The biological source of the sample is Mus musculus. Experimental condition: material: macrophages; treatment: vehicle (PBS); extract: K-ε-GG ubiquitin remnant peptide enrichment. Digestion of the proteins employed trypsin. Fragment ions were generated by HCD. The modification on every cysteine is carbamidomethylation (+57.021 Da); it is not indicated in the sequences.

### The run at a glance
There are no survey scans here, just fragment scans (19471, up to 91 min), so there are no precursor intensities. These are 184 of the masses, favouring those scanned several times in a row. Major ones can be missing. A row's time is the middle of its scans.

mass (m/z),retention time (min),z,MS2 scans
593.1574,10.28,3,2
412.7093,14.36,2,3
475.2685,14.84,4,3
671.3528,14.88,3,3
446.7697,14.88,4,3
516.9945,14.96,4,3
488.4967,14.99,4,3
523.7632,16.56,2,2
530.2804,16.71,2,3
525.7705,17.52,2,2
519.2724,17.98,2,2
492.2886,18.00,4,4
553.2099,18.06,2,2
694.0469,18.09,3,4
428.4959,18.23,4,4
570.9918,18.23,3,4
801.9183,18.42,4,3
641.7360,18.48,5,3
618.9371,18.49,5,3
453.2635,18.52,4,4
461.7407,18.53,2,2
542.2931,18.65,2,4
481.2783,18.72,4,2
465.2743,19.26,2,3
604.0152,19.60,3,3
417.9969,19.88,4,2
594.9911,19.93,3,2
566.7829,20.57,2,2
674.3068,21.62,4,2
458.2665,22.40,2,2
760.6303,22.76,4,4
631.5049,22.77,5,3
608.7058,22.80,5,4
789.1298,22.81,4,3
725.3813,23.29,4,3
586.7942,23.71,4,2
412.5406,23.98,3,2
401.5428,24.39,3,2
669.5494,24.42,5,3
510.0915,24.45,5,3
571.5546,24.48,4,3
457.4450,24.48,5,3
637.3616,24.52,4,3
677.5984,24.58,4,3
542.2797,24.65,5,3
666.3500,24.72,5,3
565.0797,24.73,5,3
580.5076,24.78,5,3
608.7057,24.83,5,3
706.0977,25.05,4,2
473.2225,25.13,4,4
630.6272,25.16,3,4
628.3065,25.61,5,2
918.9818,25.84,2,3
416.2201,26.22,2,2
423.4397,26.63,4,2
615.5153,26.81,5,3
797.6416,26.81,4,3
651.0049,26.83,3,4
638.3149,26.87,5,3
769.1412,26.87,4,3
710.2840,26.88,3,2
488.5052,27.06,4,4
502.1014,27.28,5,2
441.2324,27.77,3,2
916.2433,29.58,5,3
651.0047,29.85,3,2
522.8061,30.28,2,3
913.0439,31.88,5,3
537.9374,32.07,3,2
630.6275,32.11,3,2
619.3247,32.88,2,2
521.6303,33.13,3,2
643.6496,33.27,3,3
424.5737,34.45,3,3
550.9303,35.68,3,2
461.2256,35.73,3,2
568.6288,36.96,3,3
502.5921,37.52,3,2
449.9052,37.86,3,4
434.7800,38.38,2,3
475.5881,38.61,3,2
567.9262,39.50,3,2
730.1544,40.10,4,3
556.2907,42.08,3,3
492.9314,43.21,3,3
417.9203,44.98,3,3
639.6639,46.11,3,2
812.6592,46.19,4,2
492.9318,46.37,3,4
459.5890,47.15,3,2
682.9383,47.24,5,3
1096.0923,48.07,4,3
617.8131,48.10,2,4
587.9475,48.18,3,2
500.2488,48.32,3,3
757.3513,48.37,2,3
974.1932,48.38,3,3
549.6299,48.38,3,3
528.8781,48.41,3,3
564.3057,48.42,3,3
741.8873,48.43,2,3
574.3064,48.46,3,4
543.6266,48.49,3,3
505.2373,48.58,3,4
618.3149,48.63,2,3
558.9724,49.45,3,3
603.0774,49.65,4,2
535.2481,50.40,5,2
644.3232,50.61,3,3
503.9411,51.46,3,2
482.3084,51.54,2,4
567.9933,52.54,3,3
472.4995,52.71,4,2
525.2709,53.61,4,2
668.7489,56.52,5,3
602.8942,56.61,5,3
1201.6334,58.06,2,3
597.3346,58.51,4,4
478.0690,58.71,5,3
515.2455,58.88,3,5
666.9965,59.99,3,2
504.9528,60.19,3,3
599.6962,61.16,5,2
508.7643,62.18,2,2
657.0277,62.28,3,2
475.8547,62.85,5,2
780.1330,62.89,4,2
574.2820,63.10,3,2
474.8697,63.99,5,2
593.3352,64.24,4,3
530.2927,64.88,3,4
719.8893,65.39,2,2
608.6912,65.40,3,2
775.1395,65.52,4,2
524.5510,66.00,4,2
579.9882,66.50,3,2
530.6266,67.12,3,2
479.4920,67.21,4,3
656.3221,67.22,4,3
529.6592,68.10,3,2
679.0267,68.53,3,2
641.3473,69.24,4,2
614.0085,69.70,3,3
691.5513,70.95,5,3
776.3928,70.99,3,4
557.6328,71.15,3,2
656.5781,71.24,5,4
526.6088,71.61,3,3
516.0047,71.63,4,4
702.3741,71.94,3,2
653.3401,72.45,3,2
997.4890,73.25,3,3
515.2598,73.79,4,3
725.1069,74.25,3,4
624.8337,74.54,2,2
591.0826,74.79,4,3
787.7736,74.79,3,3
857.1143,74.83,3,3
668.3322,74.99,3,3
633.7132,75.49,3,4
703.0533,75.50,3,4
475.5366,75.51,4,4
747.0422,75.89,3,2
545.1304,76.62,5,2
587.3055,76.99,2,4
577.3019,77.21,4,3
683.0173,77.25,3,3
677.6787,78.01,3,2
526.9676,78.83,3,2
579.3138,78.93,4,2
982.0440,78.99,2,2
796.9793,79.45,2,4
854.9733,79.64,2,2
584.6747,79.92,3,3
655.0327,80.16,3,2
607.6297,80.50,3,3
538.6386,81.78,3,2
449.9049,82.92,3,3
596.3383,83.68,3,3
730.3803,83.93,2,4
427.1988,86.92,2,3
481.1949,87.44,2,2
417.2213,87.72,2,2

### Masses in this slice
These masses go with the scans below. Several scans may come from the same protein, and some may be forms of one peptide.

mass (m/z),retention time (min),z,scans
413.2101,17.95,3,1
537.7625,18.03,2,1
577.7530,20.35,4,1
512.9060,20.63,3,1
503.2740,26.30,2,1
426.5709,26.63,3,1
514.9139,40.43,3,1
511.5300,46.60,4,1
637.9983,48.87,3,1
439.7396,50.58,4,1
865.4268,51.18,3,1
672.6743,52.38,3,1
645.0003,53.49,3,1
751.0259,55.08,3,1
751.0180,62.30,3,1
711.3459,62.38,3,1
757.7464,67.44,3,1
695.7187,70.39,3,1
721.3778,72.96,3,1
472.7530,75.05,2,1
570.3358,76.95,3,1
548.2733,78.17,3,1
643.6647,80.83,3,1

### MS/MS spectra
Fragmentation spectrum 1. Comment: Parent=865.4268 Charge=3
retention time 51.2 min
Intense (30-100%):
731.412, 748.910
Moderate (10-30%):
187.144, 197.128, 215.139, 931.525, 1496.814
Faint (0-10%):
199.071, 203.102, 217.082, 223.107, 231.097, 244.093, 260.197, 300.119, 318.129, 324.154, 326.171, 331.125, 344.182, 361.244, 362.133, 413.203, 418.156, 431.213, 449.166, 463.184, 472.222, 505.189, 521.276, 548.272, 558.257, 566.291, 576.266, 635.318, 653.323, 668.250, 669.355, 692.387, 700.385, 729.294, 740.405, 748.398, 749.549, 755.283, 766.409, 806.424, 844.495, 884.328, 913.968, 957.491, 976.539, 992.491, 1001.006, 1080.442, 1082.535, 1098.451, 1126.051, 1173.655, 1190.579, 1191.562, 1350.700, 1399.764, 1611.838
Interpreted peaks: 260.197 y(2) +LK, 361.244 y(3) +T, 521.276 y(4) +C, 731.412 y(6) +PI, 844.495 y(7) +I, 931.525 y(8) +S, 1173.655 y(9) +K(gg), 1399.764 y(11) +PE, 700.385 y(11)^2+, 1496.814 y(12) +P, 748.910 y(12)^2+, 1611.838 y(13) +D, 806.424 y(13)^2+, 913.968 y(15)^2+ +SQ, 957.491 y(16)^2+ +S, 1001.006 y(17)^2+ +S, 1082.535 y(18)^2+ +Y, 1126.051 y(19)^2+ +S, 1190.579 y(20)^2+ +E, 215.139 b(2) +LT, 344.182 b(3) +E, 431.213 b(4) +S, 1098.451 b(10), 992.491 y(17)-NH3^2+, 197.128 b(2)-H2O, 326.171 b(3)-H2O, 413.203 b(4)-H2O, 576.266 b(5)-H2O, 1080.442 b(10)-H2O, 187.144 a(2), 199.071 internal ES-H2O, 203.102 internal TE-CO, 217.082 internal ES, 231.097 internal TE, 244.093 internal QD, 300.119 internal TES-H2O, 318.129 internal TES, 324.154 internal PPE, 331.125 internal SQD, 418.156 internal SSQD, 472.222 internal PICT, 566.291 internal PPEK(gg), 653.323 internal PPEK(gg)S, 669.355 internal PEK(gg)SI, 766.409 internal PPEK(gg)SI
Likeliest peptide: LTESYSSSQDPPEK(gg)SIPICTLK, probability 0.99
From: Ubiquitin-like modifier-activating enzyme 1 (Uba1, Q02053) (or a close relative)

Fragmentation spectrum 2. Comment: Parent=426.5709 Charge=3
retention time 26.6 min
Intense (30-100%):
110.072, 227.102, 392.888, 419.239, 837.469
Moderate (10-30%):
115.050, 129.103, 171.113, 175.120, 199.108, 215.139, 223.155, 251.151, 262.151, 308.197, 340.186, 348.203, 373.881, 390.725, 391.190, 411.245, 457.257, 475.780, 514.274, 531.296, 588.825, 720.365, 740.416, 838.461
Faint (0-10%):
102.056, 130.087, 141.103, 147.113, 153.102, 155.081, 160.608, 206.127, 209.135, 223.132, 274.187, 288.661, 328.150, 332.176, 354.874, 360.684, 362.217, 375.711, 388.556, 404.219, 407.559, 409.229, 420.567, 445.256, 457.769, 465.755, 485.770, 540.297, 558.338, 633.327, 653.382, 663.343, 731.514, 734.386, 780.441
Interpreted peaks: 175.120 y(1) +R, 274.187 y(2) +V, 411.245 y(3) +H, 206.127 y(3)^2+, 653.382 y(4) +K(gg), 740.416 y(5) +S, 837.469 y(6) +P, 419.239 y(6)^2+, 475.780 y(7)^2+ +I, 540.297 y(8)^2+ +E, 588.825 y(9)^2+ +P, 392.888 y(9)^3+, 199.108 b(2) +TP, 328.150 b(3) +E, 531.296 y(8)-H2O^2+, 171.113 a(2), 420.567 precursor-H2O^3+, 227.102 internal PE, 340.186 internal PEI, 102.056 imm. E, 110.072 imm. H
Likeliest peptide: TPEIPSK(gg)HVR, probability 0.99
From: Sorting nexin-24 (Snx24, Q9CRB0)

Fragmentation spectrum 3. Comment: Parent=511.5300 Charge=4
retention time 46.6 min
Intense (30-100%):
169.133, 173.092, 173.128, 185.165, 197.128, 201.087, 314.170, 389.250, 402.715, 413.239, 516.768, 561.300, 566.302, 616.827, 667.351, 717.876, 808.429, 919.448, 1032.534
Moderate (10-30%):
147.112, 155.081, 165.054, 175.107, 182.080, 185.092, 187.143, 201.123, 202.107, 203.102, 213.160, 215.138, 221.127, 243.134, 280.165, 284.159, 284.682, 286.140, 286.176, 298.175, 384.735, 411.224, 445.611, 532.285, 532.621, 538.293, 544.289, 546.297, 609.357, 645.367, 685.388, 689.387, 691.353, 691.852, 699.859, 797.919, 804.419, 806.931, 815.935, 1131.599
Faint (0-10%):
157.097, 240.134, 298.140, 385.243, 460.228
Interpreted peaks: 147.112 y(1) +K, 389.250 y(2) +K(gg), 561.300 y(4) +GD, 689.387 y(5) +K, 804.419 y(6) +D, 402.715 y(6)^2+, 919.448 y(7) +D, 460.228 y(7)^2+, 1032.534 y(8) +L, 516.768 y(8)^2+, 1131.599 y(9) +V, 566.302 y(9)^2+, 616.827 y(10)^2+ +T, 667.351 y(11)^2+ +T, 717.876 y(12)^2+ +T, 815.935 y(14)^2+ +PV, 544.289 y(14)^3+, 201.087 b(2) +AE, 314.170 b(3) +I, 413.239 b(4) +V, 609.357 b(6) +PV, 806.931 y(14)-H2O^2+, 173.092 a(2), 286.176 a(3), 385.243 a(4), 169.133 internal VP-CO, 173.128 internal VT-CO, 175.107 internal TT-CO, 185.092 internal TT-H2O, 185.165 internal IV-CO, 197.128 internal VP, 201.123 internal VT, 203.102 internal TT, 213.160 internal IV, 215.138 internal EI-CO, 243.134 internal EI, 280.165 internal PVT-H2O, 298.175 internal PVT
Likeliest peptide: AEIVPVTTTVLDDKGDK(gg)K, probability 0.98
From: 3-ketoacyl-CoA thiolase A, peroxisomal (Acaa1a, Q921H8)

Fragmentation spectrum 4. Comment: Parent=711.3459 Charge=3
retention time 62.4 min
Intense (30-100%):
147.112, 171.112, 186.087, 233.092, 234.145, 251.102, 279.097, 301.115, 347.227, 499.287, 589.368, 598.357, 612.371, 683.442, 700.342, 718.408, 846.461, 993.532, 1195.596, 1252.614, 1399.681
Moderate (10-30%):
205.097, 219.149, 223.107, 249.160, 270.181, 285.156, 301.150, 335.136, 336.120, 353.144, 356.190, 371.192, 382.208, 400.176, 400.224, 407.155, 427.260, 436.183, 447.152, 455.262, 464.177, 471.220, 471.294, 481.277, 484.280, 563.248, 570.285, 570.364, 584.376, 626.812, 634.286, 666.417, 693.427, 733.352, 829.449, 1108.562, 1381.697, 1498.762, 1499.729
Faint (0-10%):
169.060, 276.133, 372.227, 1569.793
Interpreted peaks: 147.112 y(1) +K, 234.145 y(2) +S, 347.227 y(3) +L, 589.368 y(4) +K(gg), 718.408 y(5) +E, 846.461 y(6) +Q, 993.532 y(7) +F, 1108.562 y(8) +D, 1195.596 y(9) +S, 1252.614 y(10) +G, 626.812 y(10)^2+, 1399.681 y(11) +F, 700.342 y(11)^2+, 1498.762 y(12) +V, 1569.793 y(13) +A, 279.097 b(2) +YD, 336.120 b(3) +G, 464.177 b(4) +Q, 563.248 b(5) +V, 634.286 b(6) +A, 733.352 b(7) +V, 829.449 y(6)-NH3, 447.152 b(4)-NH3, 251.102 a(2), 436.183 a(4), 171.112 internal VA, 186.087 internal GQ, 205.097 internal FG, 270.181 internal VAV, 276.133 internal FQ, 285.156 internal GQV, 301.115 internal DGQ, 356.190 internal GQVA, 407.155 internal FGSD
Likeliest peptide: YDGQVAVFGSDFQEK(gg)LSK, probability 0.99
From: Ubiquitin-like modifier-activating enzyme 1 (Uba1, Q02053)

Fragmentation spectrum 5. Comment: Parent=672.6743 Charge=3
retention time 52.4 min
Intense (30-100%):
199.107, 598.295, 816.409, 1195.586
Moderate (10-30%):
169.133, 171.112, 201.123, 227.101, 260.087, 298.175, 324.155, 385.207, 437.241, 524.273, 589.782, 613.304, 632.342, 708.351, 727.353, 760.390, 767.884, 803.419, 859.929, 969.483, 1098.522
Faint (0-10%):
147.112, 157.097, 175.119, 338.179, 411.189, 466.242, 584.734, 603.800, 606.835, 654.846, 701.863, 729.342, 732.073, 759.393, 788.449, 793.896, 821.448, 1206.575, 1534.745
Interpreted peaks: 175.119 y(1) +R, 338.179 y(2) +Y, 466.242 y(3) +Q, 613.304 y(4) +F, 727.353 y(5) +N, 969.483 y(6) +K(gg), 1098.522 y(7) +E, 1195.586 y(8) +P, 598.295 y(8)^2+, 654.846 y(9)^2+ +L, 1534.745 y(11) +PE, 767.884 y(11)^2+, 816.409 y(12)^2+ +P, 859.929 y(13)^2+ +S, 199.107 b(2) +TP, 298.175 b(3) +V, 385.207 b(4) +S, 708.351 b(7) +PPE, 821.448 b(8) +L, 589.782 y(8)-NH3^2+, 803.419 b(8)-H2O, 171.112 a(2), 227.101 internal PE, 324.155 internal PPE, 411.189 internal SPPE, 437.241 internal PPEL
Likeliest peptide: TPVSPPELPEK(gg)NFQYR, probability 0.99
From: EEF1A lysine methyltransferase 4 (Eef1akmt4, P0DPE0) (or a close relative)

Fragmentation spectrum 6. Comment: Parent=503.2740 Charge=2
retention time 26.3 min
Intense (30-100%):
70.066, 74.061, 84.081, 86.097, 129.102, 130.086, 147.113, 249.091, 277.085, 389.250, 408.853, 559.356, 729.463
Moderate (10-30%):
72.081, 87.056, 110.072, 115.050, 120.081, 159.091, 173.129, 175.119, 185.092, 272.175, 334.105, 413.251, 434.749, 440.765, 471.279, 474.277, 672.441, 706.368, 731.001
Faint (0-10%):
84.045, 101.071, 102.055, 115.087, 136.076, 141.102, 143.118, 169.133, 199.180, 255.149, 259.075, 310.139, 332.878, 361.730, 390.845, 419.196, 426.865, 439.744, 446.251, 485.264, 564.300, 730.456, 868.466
Interpreted peaks: 147.113 y(1) +K, 389.250 y(2) +K(gg), 559.356 y(4) +GL, 672.441 y(5) +I, 729.463 y(6) +G, 277.085 b(2) +M(ox)E, 334.105 b(3) +G, 129.102 y(1)-H2O, 130.086 y(1)-NH3, 259.075 b(2)-H2O, 249.091 a(2), 413.251 internal GLK(gg), 84.045 imm. E-H2O, 84.081 imm. K-NH3, 86.097 imm. L/I, 102.055 imm. E
Likeliest peptide: M(ox)EGIGLK(gg)K, probability 0.99
From: PRA1 family protein 3 (Arl6ip5, Q8R5J9)

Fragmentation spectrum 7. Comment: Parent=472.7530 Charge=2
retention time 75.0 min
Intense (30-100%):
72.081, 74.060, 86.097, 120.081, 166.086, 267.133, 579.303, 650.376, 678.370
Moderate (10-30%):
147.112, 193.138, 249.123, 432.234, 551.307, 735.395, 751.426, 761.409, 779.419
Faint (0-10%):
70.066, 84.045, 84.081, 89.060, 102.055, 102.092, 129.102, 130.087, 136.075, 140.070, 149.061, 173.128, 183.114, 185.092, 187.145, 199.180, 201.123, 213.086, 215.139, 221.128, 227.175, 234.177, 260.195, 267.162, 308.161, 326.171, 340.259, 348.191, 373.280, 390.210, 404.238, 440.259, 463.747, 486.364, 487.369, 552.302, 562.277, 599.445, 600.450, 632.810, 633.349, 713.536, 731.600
Interpreted peaks: -
Likeliest peptide: none found

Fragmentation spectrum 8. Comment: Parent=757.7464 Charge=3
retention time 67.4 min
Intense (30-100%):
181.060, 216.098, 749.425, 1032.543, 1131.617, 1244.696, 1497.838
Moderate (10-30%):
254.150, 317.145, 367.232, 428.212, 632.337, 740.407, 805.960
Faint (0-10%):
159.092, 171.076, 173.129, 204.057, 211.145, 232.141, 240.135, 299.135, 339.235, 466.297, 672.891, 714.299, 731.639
Interpreted peaks: 232.141 y(2) +GR, 632.337 y(6), 1032.543 y(9) +GTK(gg), 1131.617 y(10) +V, 1244.696 y(11) +L, 1497.838 y(14) +PGV, 749.425 y(14)^2+, 805.960 y(15)^2+ +L, 216.098 b(2) +SQ, 317.145 b(3) +T, 299.135 b(3)-H2O, 211.145 internal LP, 254.150 internal PGV, 367.232 internal LPGV
Likeliest peptide: SQTSGISLPGVLVGTK(gg)TDLAGR, probability 0.90
From: Intraflagellar transport protein 27 homolog (Ift27, Q9D0P8)

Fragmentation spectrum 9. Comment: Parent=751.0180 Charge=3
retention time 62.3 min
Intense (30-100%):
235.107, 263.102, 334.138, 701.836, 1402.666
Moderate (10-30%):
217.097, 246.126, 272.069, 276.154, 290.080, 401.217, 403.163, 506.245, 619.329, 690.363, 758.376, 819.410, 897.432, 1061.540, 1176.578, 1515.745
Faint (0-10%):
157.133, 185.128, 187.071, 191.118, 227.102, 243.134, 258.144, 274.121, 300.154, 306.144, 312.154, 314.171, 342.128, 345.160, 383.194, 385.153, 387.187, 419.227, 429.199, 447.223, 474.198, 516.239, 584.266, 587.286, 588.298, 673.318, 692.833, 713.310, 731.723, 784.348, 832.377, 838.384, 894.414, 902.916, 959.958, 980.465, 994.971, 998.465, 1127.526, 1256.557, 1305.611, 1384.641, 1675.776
Interpreted peaks: 276.154 y(2) +EK, 506.245 y(4) +TE, 619.329 y(5) +L, 690.363 y(6) +A, 819.410 y(7) +E, 1061.540 y(8) +K(gg), 1176.578 y(9) +D, 1305.611 y(10) +E, 1402.666 y(11) +P, 701.836 y(11)^2+, 1515.745 y(12) +L, 758.376 y(12)^2+, 1675.776 y(13) +C, 838.384 y(13)^2+, 902.916 y(14)^2+ +E, 994.971 y(16)^2+ +AL, 263.102 b(2) +FD, 334.138 b(3) +A, 447.223 b(4) +L, 258.144 y(2)-H2O, 387.187 y(3)-H2O, 1384.641 y(11)-H2O, 692.833 y(11)-H2O^2+, 235.107 a(2), 306.144 a(3), 419.227 a(4), 157.133 internal AL-CO, 185.128 internal AL, 187.071 internal DA, 227.102 internal PE, 243.134 internal LE, 246.126 internal CL-CO, 272.069 internal EC-H2O, 274.121 internal CL, 290.080 internal EC, 300.154 internal DAL, 314.171 internal ALE, 342.128 internal PED, 385.153 internal LEC-H2O, 403.163 internal LEC, 429.199 internal DALE, 474.198 internal ALEC, 584.266 internal PEDK(gg), 713.310 internal PEDK(gg)E, 784.348 internal PEDK(gg)EA
Likeliest peptide: FDALECLPEDK(gg)EALTEEK, probability 0.99
From: Ubiquitin-like modifier-activating enzyme 1 (Uba1, Q02053)

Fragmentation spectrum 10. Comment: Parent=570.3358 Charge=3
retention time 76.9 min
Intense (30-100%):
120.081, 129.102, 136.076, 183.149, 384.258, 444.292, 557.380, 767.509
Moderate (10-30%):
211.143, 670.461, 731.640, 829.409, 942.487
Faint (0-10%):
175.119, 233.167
Interpreted peaks: 175.119 y(1) +R, 444.292 y(4) +GVL, 557.380 y(5) +L, 670.461 y(6) +I, 767.509 y(7) +P, 384.258 y(7)^2+, 829.409 b(7), 942.487 b(8) +L, 183.149 internal LP-CO, 211.143 internal LP
Likeliest peptide: SK(gg)AEELGLPILGVLR, probability 0.90
From: 3-ketoacyl-CoA thiolase A, peroxisomal (Acaa1a, Q921H8) (or a close relative)

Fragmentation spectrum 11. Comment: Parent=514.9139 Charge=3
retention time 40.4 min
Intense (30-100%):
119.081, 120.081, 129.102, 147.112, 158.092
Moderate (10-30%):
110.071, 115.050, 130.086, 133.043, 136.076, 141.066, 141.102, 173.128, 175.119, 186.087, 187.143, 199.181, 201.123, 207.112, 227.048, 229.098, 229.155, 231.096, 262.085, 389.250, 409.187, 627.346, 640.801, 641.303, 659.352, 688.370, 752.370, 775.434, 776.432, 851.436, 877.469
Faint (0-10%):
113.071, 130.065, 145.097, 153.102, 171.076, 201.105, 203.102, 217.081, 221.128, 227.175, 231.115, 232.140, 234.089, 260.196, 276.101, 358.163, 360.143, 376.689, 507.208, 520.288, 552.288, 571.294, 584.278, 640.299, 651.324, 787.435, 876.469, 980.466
Interpreted peaks: 175.119 y(1) +R, 409.187 y(3) +SM(ox), 651.324 y(4) +K(gg), 752.370 y(5) +T, 376.689 y(5)^2+, 851.436 y(6) +V, 186.087 b(2) +NA, 688.370 y(5)-CH4SO, 787.435 y(6)-CH4SO, 158.092 a(2), 358.163 internal EEV, 507.208 internal FTEE, 120.081 imm. F
Likeliest peptide: NAFTEEVTK(gg)SM(ox)R, probability 0.99
From: Dehydrogenase/reductase SDR family member 7 (Dhrs7, Q9CXR1)

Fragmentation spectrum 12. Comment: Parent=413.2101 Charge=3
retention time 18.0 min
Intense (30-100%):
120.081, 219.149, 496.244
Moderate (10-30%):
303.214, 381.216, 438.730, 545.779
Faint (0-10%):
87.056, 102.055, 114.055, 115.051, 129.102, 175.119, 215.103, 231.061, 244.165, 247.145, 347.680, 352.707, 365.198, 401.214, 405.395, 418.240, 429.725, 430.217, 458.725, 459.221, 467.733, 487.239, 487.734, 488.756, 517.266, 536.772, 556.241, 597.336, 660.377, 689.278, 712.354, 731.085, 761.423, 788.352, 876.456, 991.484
Interpreted peaks: -
Likeliest peptide: unidentified

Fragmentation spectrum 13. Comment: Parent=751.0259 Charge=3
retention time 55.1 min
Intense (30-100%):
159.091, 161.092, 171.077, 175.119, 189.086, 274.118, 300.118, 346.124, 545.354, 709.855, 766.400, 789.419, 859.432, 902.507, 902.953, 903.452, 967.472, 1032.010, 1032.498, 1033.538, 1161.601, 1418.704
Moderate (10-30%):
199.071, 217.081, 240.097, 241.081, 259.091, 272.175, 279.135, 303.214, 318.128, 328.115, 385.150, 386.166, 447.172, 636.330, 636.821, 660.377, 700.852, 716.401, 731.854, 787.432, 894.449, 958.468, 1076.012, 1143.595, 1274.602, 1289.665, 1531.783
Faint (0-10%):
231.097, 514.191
Interpreted peaks: 175.119 y(1) +R, 303.214 y(2) +K, 545.354 y(3) +K(gg), 660.377 y(4) +D, 789.419 y(5) +E, 902.507 y(6) +L, 1033.538 y(7) +M, 1161.601 y(8) +Q, 1289.665 y(9) +Q, 1418.704 y(10) +E, 709.855 y(10)^2+, 1531.783 y(11) +I, 766.400 y(11)^2+, 859.432 y(12)^2+ +W, 902.953 y(13)^2+ +S, 967.472 y(14)^2+ +E, 189.086 b(2) +TS, 318.128 b(3) +E, 447.172 b(4) +E, 1143.595 y(8)-H2O, 636.330 y(9)-H2O^2+, 636.821 y(9)-NH3^2+, 700.852 y(10)-H2O^2+, 894.449 y(13)-NH3^2+, 958.468 y(14)-H2O^2+, 171.077 b(2)-H2O, 300.118 b(3)-H2O, 161.092 a(2), 199.071 internal SE-H2O, 217.081 internal SE, 231.097 internal EE-CO, 241.081 internal EE-H2O, 259.091 internal EE, 274.118 internal SW, 328.115 internal SEE-H2O, 346.124 internal SEE, 386.166 internal EQQ, 159.091 imm. W, 903.452 y(13)^2+ M+1
Likeliest peptide: TSEESWIEQQMLEDK(gg)KR, probability 0.90; or TSEESWIEQQMLEDKK(gg)R, probability 0.05
The fragments leave the site open.
From: OTU domain-containing protein 5 (Otud5, Q3U2S4)

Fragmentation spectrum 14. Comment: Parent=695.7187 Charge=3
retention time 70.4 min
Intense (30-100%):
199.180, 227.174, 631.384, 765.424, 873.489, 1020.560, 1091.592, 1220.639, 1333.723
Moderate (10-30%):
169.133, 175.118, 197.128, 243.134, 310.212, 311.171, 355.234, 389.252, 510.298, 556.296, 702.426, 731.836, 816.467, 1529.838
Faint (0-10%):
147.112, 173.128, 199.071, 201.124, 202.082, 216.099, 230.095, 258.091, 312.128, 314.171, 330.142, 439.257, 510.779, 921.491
Interpreted peaks: 175.118 y(1) +R, 389.252 y(3) +TL, 631.384 y(4) +K(gg), 702.426 y(5) +A, 816.467 y(6) +N, 873.489 y(7) +G, 1020.560 y(8) +F, 510.779 y(8)^2+, 1091.592 y(9) +A, 1220.639 y(10) +E, 1333.723 y(11) +L, 1529.838 y(13) +PV, 765.424 y(13)^2+, 227.174 b(2) +LL, 355.234 b(3) +Q, 199.180 a(2), 169.133 internal PV-CO, 197.128 internal PV, 202.082 internal SN, 216.099 internal QS, 243.134 internal LE, 310.212 internal PVL, 311.171 internal NPV, 312.128 internal QSN-H2O, 314.171 internal LEA, 330.142 internal QSN, 439.257 internal PVLE
Likeliest peptide: LLQSNPVLEAFGNAK(gg)TLR, probability 0.95; or LLQSNPVLEAFGNAK(gg)TIR, probability 0.05
The sequence fits with Ile and with Leu.
From: Unconventional myosin-Ic (Myo1c, Q9WTI7) (or a close relative)

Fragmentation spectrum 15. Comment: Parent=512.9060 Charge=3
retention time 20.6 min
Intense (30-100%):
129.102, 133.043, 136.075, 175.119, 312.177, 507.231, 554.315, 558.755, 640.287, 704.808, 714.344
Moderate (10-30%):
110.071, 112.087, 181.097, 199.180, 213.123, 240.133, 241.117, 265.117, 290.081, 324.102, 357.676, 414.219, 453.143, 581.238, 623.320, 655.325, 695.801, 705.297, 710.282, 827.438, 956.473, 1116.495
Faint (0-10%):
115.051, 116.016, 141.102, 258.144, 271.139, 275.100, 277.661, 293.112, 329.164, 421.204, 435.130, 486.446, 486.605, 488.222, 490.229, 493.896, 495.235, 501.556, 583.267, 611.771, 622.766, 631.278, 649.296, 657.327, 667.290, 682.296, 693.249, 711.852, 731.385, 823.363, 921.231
Interpreted peaks: 175.119 y(1) +R, 312.177 y(2) +H, 554.315 y(3) +K(gg), 277.661 y(3)^2+, 714.344 y(4) +C, 357.676 y(4)^2+, 414.219 y(5)^2+ +L, 956.473 y(6) +E, 1116.495 y(7) +C, 558.755 y(7)^2+, 640.287 y(8)^2+ +Y, 704.808 y(9)^2+ +E, 258.144 b(2) +KE, 421.204 b(3) +Y, 581.238 b(4) +C, 710.282 b(5) +E, 823.363 b(6) +L, 631.278 y(8)-H2O^2+, 695.801 y(9)-H2O^2+, 240.133 b(2)-H2O, 241.117 b(2)-NH3, 693.249 b(5)-NH3, 507.231 precursor-NH3^3+, 265.117 internal EY-CO, 275.100 internal EY-H2O, 290.081 internal CE, 293.112 internal EY, 324.102 internal YC, 435.130 internal EYC-H2O, 453.143 internal EYC, 110.071 imm. H, 112.087 imm. R-NH3, 133.043 imm. C(cam), 136.075 imm. Y
Likeliest peptide: KEYCELCK(gg)HR, probability 0.99
From: E3 ubiquitin-protein ligase MARCHF6 (Marchf6, Q6ZQ89)

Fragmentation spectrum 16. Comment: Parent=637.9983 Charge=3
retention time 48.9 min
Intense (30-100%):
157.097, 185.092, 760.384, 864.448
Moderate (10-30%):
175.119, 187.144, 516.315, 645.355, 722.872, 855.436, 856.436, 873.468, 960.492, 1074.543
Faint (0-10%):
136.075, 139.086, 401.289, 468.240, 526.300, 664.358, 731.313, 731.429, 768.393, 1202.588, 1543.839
Interpreted peaks: 175.119 y(1) +R, 401.289 y(3) +LI, 516.315 y(4) +D, 645.355 y(5) +E, 760.384 y(6) +D, 873.468 y(7) +L, 960.492 y(8) +S, 1074.543 y(9) +N, 1202.588 y(10) +Q, 722.872 y(11)^2+ +K(gg), 864.448 y(14)^2+ +PSV, 185.092 b(2) +SP, 468.240 b(5) +PSV, 856.436 y(7)-NH3, 855.436 y(14)-H2O^2+, 157.097 a(2), 526.300 internal PSVK(gg)
Likeliest peptide: SPPSVK(gg)QNSLDEDLIR, probability 0.99
From: Ubiquitin-like modifier-activating enzyme 1 (Uba1, Q02053)

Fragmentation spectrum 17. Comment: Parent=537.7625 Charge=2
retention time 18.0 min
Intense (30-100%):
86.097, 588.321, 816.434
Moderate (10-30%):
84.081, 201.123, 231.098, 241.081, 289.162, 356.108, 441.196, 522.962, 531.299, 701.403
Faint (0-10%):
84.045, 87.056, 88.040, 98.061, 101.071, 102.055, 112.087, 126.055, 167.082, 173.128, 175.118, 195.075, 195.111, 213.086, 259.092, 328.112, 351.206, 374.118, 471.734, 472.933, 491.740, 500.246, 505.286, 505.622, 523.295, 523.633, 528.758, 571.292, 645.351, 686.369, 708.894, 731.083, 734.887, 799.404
Interpreted peaks: 175.118 y(1) +R, 289.162 y(2) +N, 531.299 y(3) +K(gg), 588.321 y(4) +G, 701.403 y(5) +I, 351.206 y(5)^2+, 816.434 y(6) +D, 259.092 b(2) +EE, 374.118 b(3) +D, 571.292 y(4)-NH3, 799.404 y(6)-NH3, 241.081 b(2)-H2O, 356.108 b(3)-H2O, 102.055 a(1), 231.098 a(2), 528.758 precursor-H2O^2+, 84.045 imm. E-H2O, 86.097 imm. L/I, 87.056 imm. N, 88.040 imm. D, 112.087 imm. R-NH3
Likeliest peptide: EEDIGK(gg)NR, probability 0.99
From: Ubiquitin-like modifier-activating enzyme 1 (Uba1, Q02053) (or a close relative)

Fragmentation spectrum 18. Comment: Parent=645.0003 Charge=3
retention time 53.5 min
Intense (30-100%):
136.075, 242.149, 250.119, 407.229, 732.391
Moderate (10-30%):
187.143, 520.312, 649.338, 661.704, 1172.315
Interpreted peaks: 407.229 y(3) +PYK, 520.312 y(4) +L, 732.391 y(6) +PD, 242.149 b(2) +IQ, 136.075 imm. Y
Likeliest peptide: IQNFK(gg)NNLDPDLPYK, probability 0.90
From: Dehydrogenase/reductase SDR family member 7 (Dhrs7, Q9CXR1)

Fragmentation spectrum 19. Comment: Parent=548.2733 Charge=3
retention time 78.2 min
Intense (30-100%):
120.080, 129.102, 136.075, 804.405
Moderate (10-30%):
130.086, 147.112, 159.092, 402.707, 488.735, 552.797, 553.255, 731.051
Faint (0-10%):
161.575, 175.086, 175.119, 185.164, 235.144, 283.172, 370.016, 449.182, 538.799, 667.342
Interpreted peaks: 147.112 y(1) +K, 667.342 y(5), 804.405 y(6) +H, 402.707 y(6)^2+, 488.735 b(7)^2+, 553.255 b(8)^2+ +E, 129.102 y(1)-H2O, 130.086 y(1)-NH3, 449.182 internal FWD, 120.080 imm. F, 136.075 imm. Y, 159.092 imm. W
Likeliest peptide: KFWDYVHEIFMK, probability 0.90
From: GDP-fucose protein O-fucosyltransferase 4 (Fut11, Q8BHC9)

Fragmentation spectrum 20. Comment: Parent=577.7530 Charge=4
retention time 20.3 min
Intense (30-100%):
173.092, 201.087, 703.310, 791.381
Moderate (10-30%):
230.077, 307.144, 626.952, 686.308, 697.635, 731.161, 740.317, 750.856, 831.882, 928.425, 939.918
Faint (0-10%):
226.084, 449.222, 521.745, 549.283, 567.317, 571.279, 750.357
Interpreted peaks: 307.144 y(2) +CK, 549.283 y(3) +K(gg), 791.381 y(5) +NQ, 521.745 y(7)^2+ +NH, 571.279 y(8)^2+ +V, 686.308 y(10)^2+ +DD, 750.357 y(11)^2+ +K, 831.882 y(12)^2+ +Y, 939.918 y(14)^2+ +DT, 626.952 y(14)^3+, 703.310 y(16)^3+ +ND, 201.087 b(2) +AE, 173.092 a(2), 230.077 internal ND, 750.856 y(11)^2+ M+1
Likeliest peptide: AENDDTYKDDVNHNQK(gg)CK, probability 0.99
From: Mitogen-activated protein kinase kinase kinase 1 (Map3k1, P53349)

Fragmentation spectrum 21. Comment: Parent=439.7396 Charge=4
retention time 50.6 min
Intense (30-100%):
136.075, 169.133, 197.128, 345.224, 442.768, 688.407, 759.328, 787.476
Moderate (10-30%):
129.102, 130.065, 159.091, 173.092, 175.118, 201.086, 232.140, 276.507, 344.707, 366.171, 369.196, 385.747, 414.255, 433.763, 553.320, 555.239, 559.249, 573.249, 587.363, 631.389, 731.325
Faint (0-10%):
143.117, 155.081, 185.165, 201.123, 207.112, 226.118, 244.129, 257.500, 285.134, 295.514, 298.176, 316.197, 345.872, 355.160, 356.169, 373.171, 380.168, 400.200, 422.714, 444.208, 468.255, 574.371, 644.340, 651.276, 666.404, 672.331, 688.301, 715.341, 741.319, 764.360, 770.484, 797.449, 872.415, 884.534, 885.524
Interpreted peaks: 175.118 y(1) +R, 232.140 y(2) +G, 345.224 y(3) +L, 587.363 y(4) +K(gg), 688.407 y(5) +T, 344.707 y(5)^2+, 787.476 y(6) +V, 884.534 y(7) +P, 442.768 y(7)^2+, 295.514 y(7)^3+, 201.086 b(2) +AE, 444.208 b(4) +DK, 573.249 b(5) +E, 759.328 b(6) +W, 380.168 b(6)^2+, 872.415 b(7) +I, 433.763 y(7)-H2O^2+, 555.239 b(5)-H2O, 741.319 b(6)-H2O, 173.092 a(2), 169.133 internal PV-CO, 197.128 internal PV, 201.123 internal VT, 244.129 internal DK, 298.176 internal PVT, 355.160 internal EDK-H2O, 373.171 internal EDK, 559.249 internal DKEW, 159.091 imm. W
Likeliest peptide: AEDKEWIPVTK(gg)LGR, probability 0.99
From: Small ribosomal subunit protein uS5 (Rps2, P25444)

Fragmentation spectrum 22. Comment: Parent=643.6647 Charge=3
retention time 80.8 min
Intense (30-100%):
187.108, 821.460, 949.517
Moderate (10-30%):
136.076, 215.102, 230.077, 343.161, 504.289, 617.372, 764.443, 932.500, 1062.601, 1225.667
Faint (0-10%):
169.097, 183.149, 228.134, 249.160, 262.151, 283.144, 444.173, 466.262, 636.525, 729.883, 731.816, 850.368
Interpreted peaks: 262.151 y(2) +SR, 504.289 y(3) +K(gg), 617.372 y(4) +L, 764.443 y(5) +F, 821.460 y(6) +G, 949.517 y(7) +Q, 1062.601 y(8) +L, 1225.667 y(9) +Y, 215.102 b(2) +DV, 444.173 b(4) +DN, 932.500 y(7)-NH3, 466.262 y(7)-H2O^2+, 850.368 b(7)-NH3, 187.108 a(2), 228.134 internal NL, 230.077 internal DN, 343.161 internal DNL, 136.076 imm. Y
Likeliest peptide: DVDNLFYLQGFLK(gg)SR, probability 0.99
From: DENN domain-containing protein 4B (Dennd4b, Q3U1Y4)

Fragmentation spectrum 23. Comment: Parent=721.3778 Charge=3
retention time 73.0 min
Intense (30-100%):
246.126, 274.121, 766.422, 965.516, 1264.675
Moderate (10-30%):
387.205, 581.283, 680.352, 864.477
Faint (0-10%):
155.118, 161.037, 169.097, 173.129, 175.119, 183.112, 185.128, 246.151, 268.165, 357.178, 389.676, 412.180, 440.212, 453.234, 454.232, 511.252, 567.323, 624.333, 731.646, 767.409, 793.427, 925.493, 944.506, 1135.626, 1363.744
Interpreted peaks: 175.119 y(1) +R, 453.234 y(3) +MF, 581.283 y(4) +Q, 680.352 y(5) +V, 793.427 y(6) +L, 864.477 y(7) +A, 965.516 y(8) +T, 1264.675 y(10) +GK(gg), 1363.744 y(11) +V, 766.422 y(13)^2+ +PA, 944.506 y(17)^2+, 274.121 b(2) +CI, 387.205 b(3) +L, 624.333 y(10)-NH3^2+, 246.126 a(2), 169.097 internal PA, 185.128 internal LA, 268.165 internal PAV, 357.178 internal LAGD, 567.323 internal PAVGK(gg)
Likeliest peptide: CILAGDPAVGK(gg)TALVQMFR isolated at M+1, probability 0.99
From: Intraflagellar transport protein 27 homolog (Ift27, Q9D0P8)

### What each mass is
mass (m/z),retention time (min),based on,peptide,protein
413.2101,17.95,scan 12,unlabelled,-
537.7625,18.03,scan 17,EEDIGK(gg)NR,Uba1 (or a close relative)
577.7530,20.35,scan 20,AENDDTYKDDVNHNQK(gg)CK,Map3k1
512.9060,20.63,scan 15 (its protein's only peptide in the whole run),KEYCELCK(gg)HR,Marchf6 (rests on one peptide)
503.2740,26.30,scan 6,M(ox)EGIGLK(gg)K,Arl6ip5
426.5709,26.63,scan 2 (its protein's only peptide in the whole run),TPEIPSK(gg)HVR,Snx24 (rests on one peptide)
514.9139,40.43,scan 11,NAFTEEVTK(gg)SM(ox)R,Dhrs7
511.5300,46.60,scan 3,AEIVPVTTTVLDDKGDK(gg)K,Acaa1a
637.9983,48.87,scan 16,SPPSVK(gg)QNSLDEDLIR,Uba1
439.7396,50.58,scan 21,AEDKEWIPVTK(gg)LGR,Rps2
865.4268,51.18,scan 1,LTESYSSSQDPPEK(gg)SIPICTLK,Uba1 (or a close relative)
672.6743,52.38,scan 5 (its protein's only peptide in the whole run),TPVSPPELPEK(gg)NFQYR,Eef1akmt4 (or a close relative) (rests on one peptide)
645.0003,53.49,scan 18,IQNFK(gg)NNLDPDLPYK,Dhrs7
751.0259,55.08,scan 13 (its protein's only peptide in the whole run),TSEESWIEQQMLEDK(gg)KR (site uncertain),Otud5 (rests on one peptide)
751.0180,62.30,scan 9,FDALECLPEDK(gg)EALTEEK,Uba1
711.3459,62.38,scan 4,YDGQVAVFGSDFQEK(gg)LSK,Uba1
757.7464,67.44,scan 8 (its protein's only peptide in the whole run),SQTSGISLPGVLVGTK(gg)TDLAGR,Ift27 (rests on one peptide)
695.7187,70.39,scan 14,LLQSNPVLEAFGNAK(gg)TLR,Myo1c (or a close relative)
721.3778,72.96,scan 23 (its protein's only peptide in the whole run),CILAGDPAVGK(gg)TALVQMFR isolated at M+1,Ift27 (rests on one peptide)
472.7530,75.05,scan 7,unlabelled,-
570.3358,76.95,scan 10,SK(gg)AEELGLPILGVLR,Acaa1a (or a close relative)
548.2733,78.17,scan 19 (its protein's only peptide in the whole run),KFWDYVHEIFMK,Fut11 (rests on one peptide)
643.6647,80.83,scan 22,DVDNLFYLQGFLK(gg)SR,Dennd4b

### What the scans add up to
- Scans 1, 4, 9, 16 and 17: 5 peptides of Ubiquitin-like modifier-activating enzyme 1 (Uba1, Q02053). These scans cover residues 120-127, 369-384, 426-443, 451-468 and 614-635 of its 1058 residues. 2 of the peptides could also come from a close relative.
- Scans 3 and 10: 2 peptides of 3-ketoacyl-CoA thiolase A, peroxisomal (Acaa1a, Q921H8). These scans cover residues 221-238 and 291-305 of its 424 residues. 1 of the peptides could also come from a close relative.
- Scans 8 and 23: 2 peptides of Intraflagellar transport protein 27 homolog (Ift27, Q9D0P8). These scans cover residues 8-26 and 109-130 of its 186 residues.
- Scans 11 and 18: 2 peptides of Dehydrogenase/reductase SDR family member 7 (Dhrs7, Q9CXR1). These scans cover residues 244-255 and 317-331 of its 338 residues.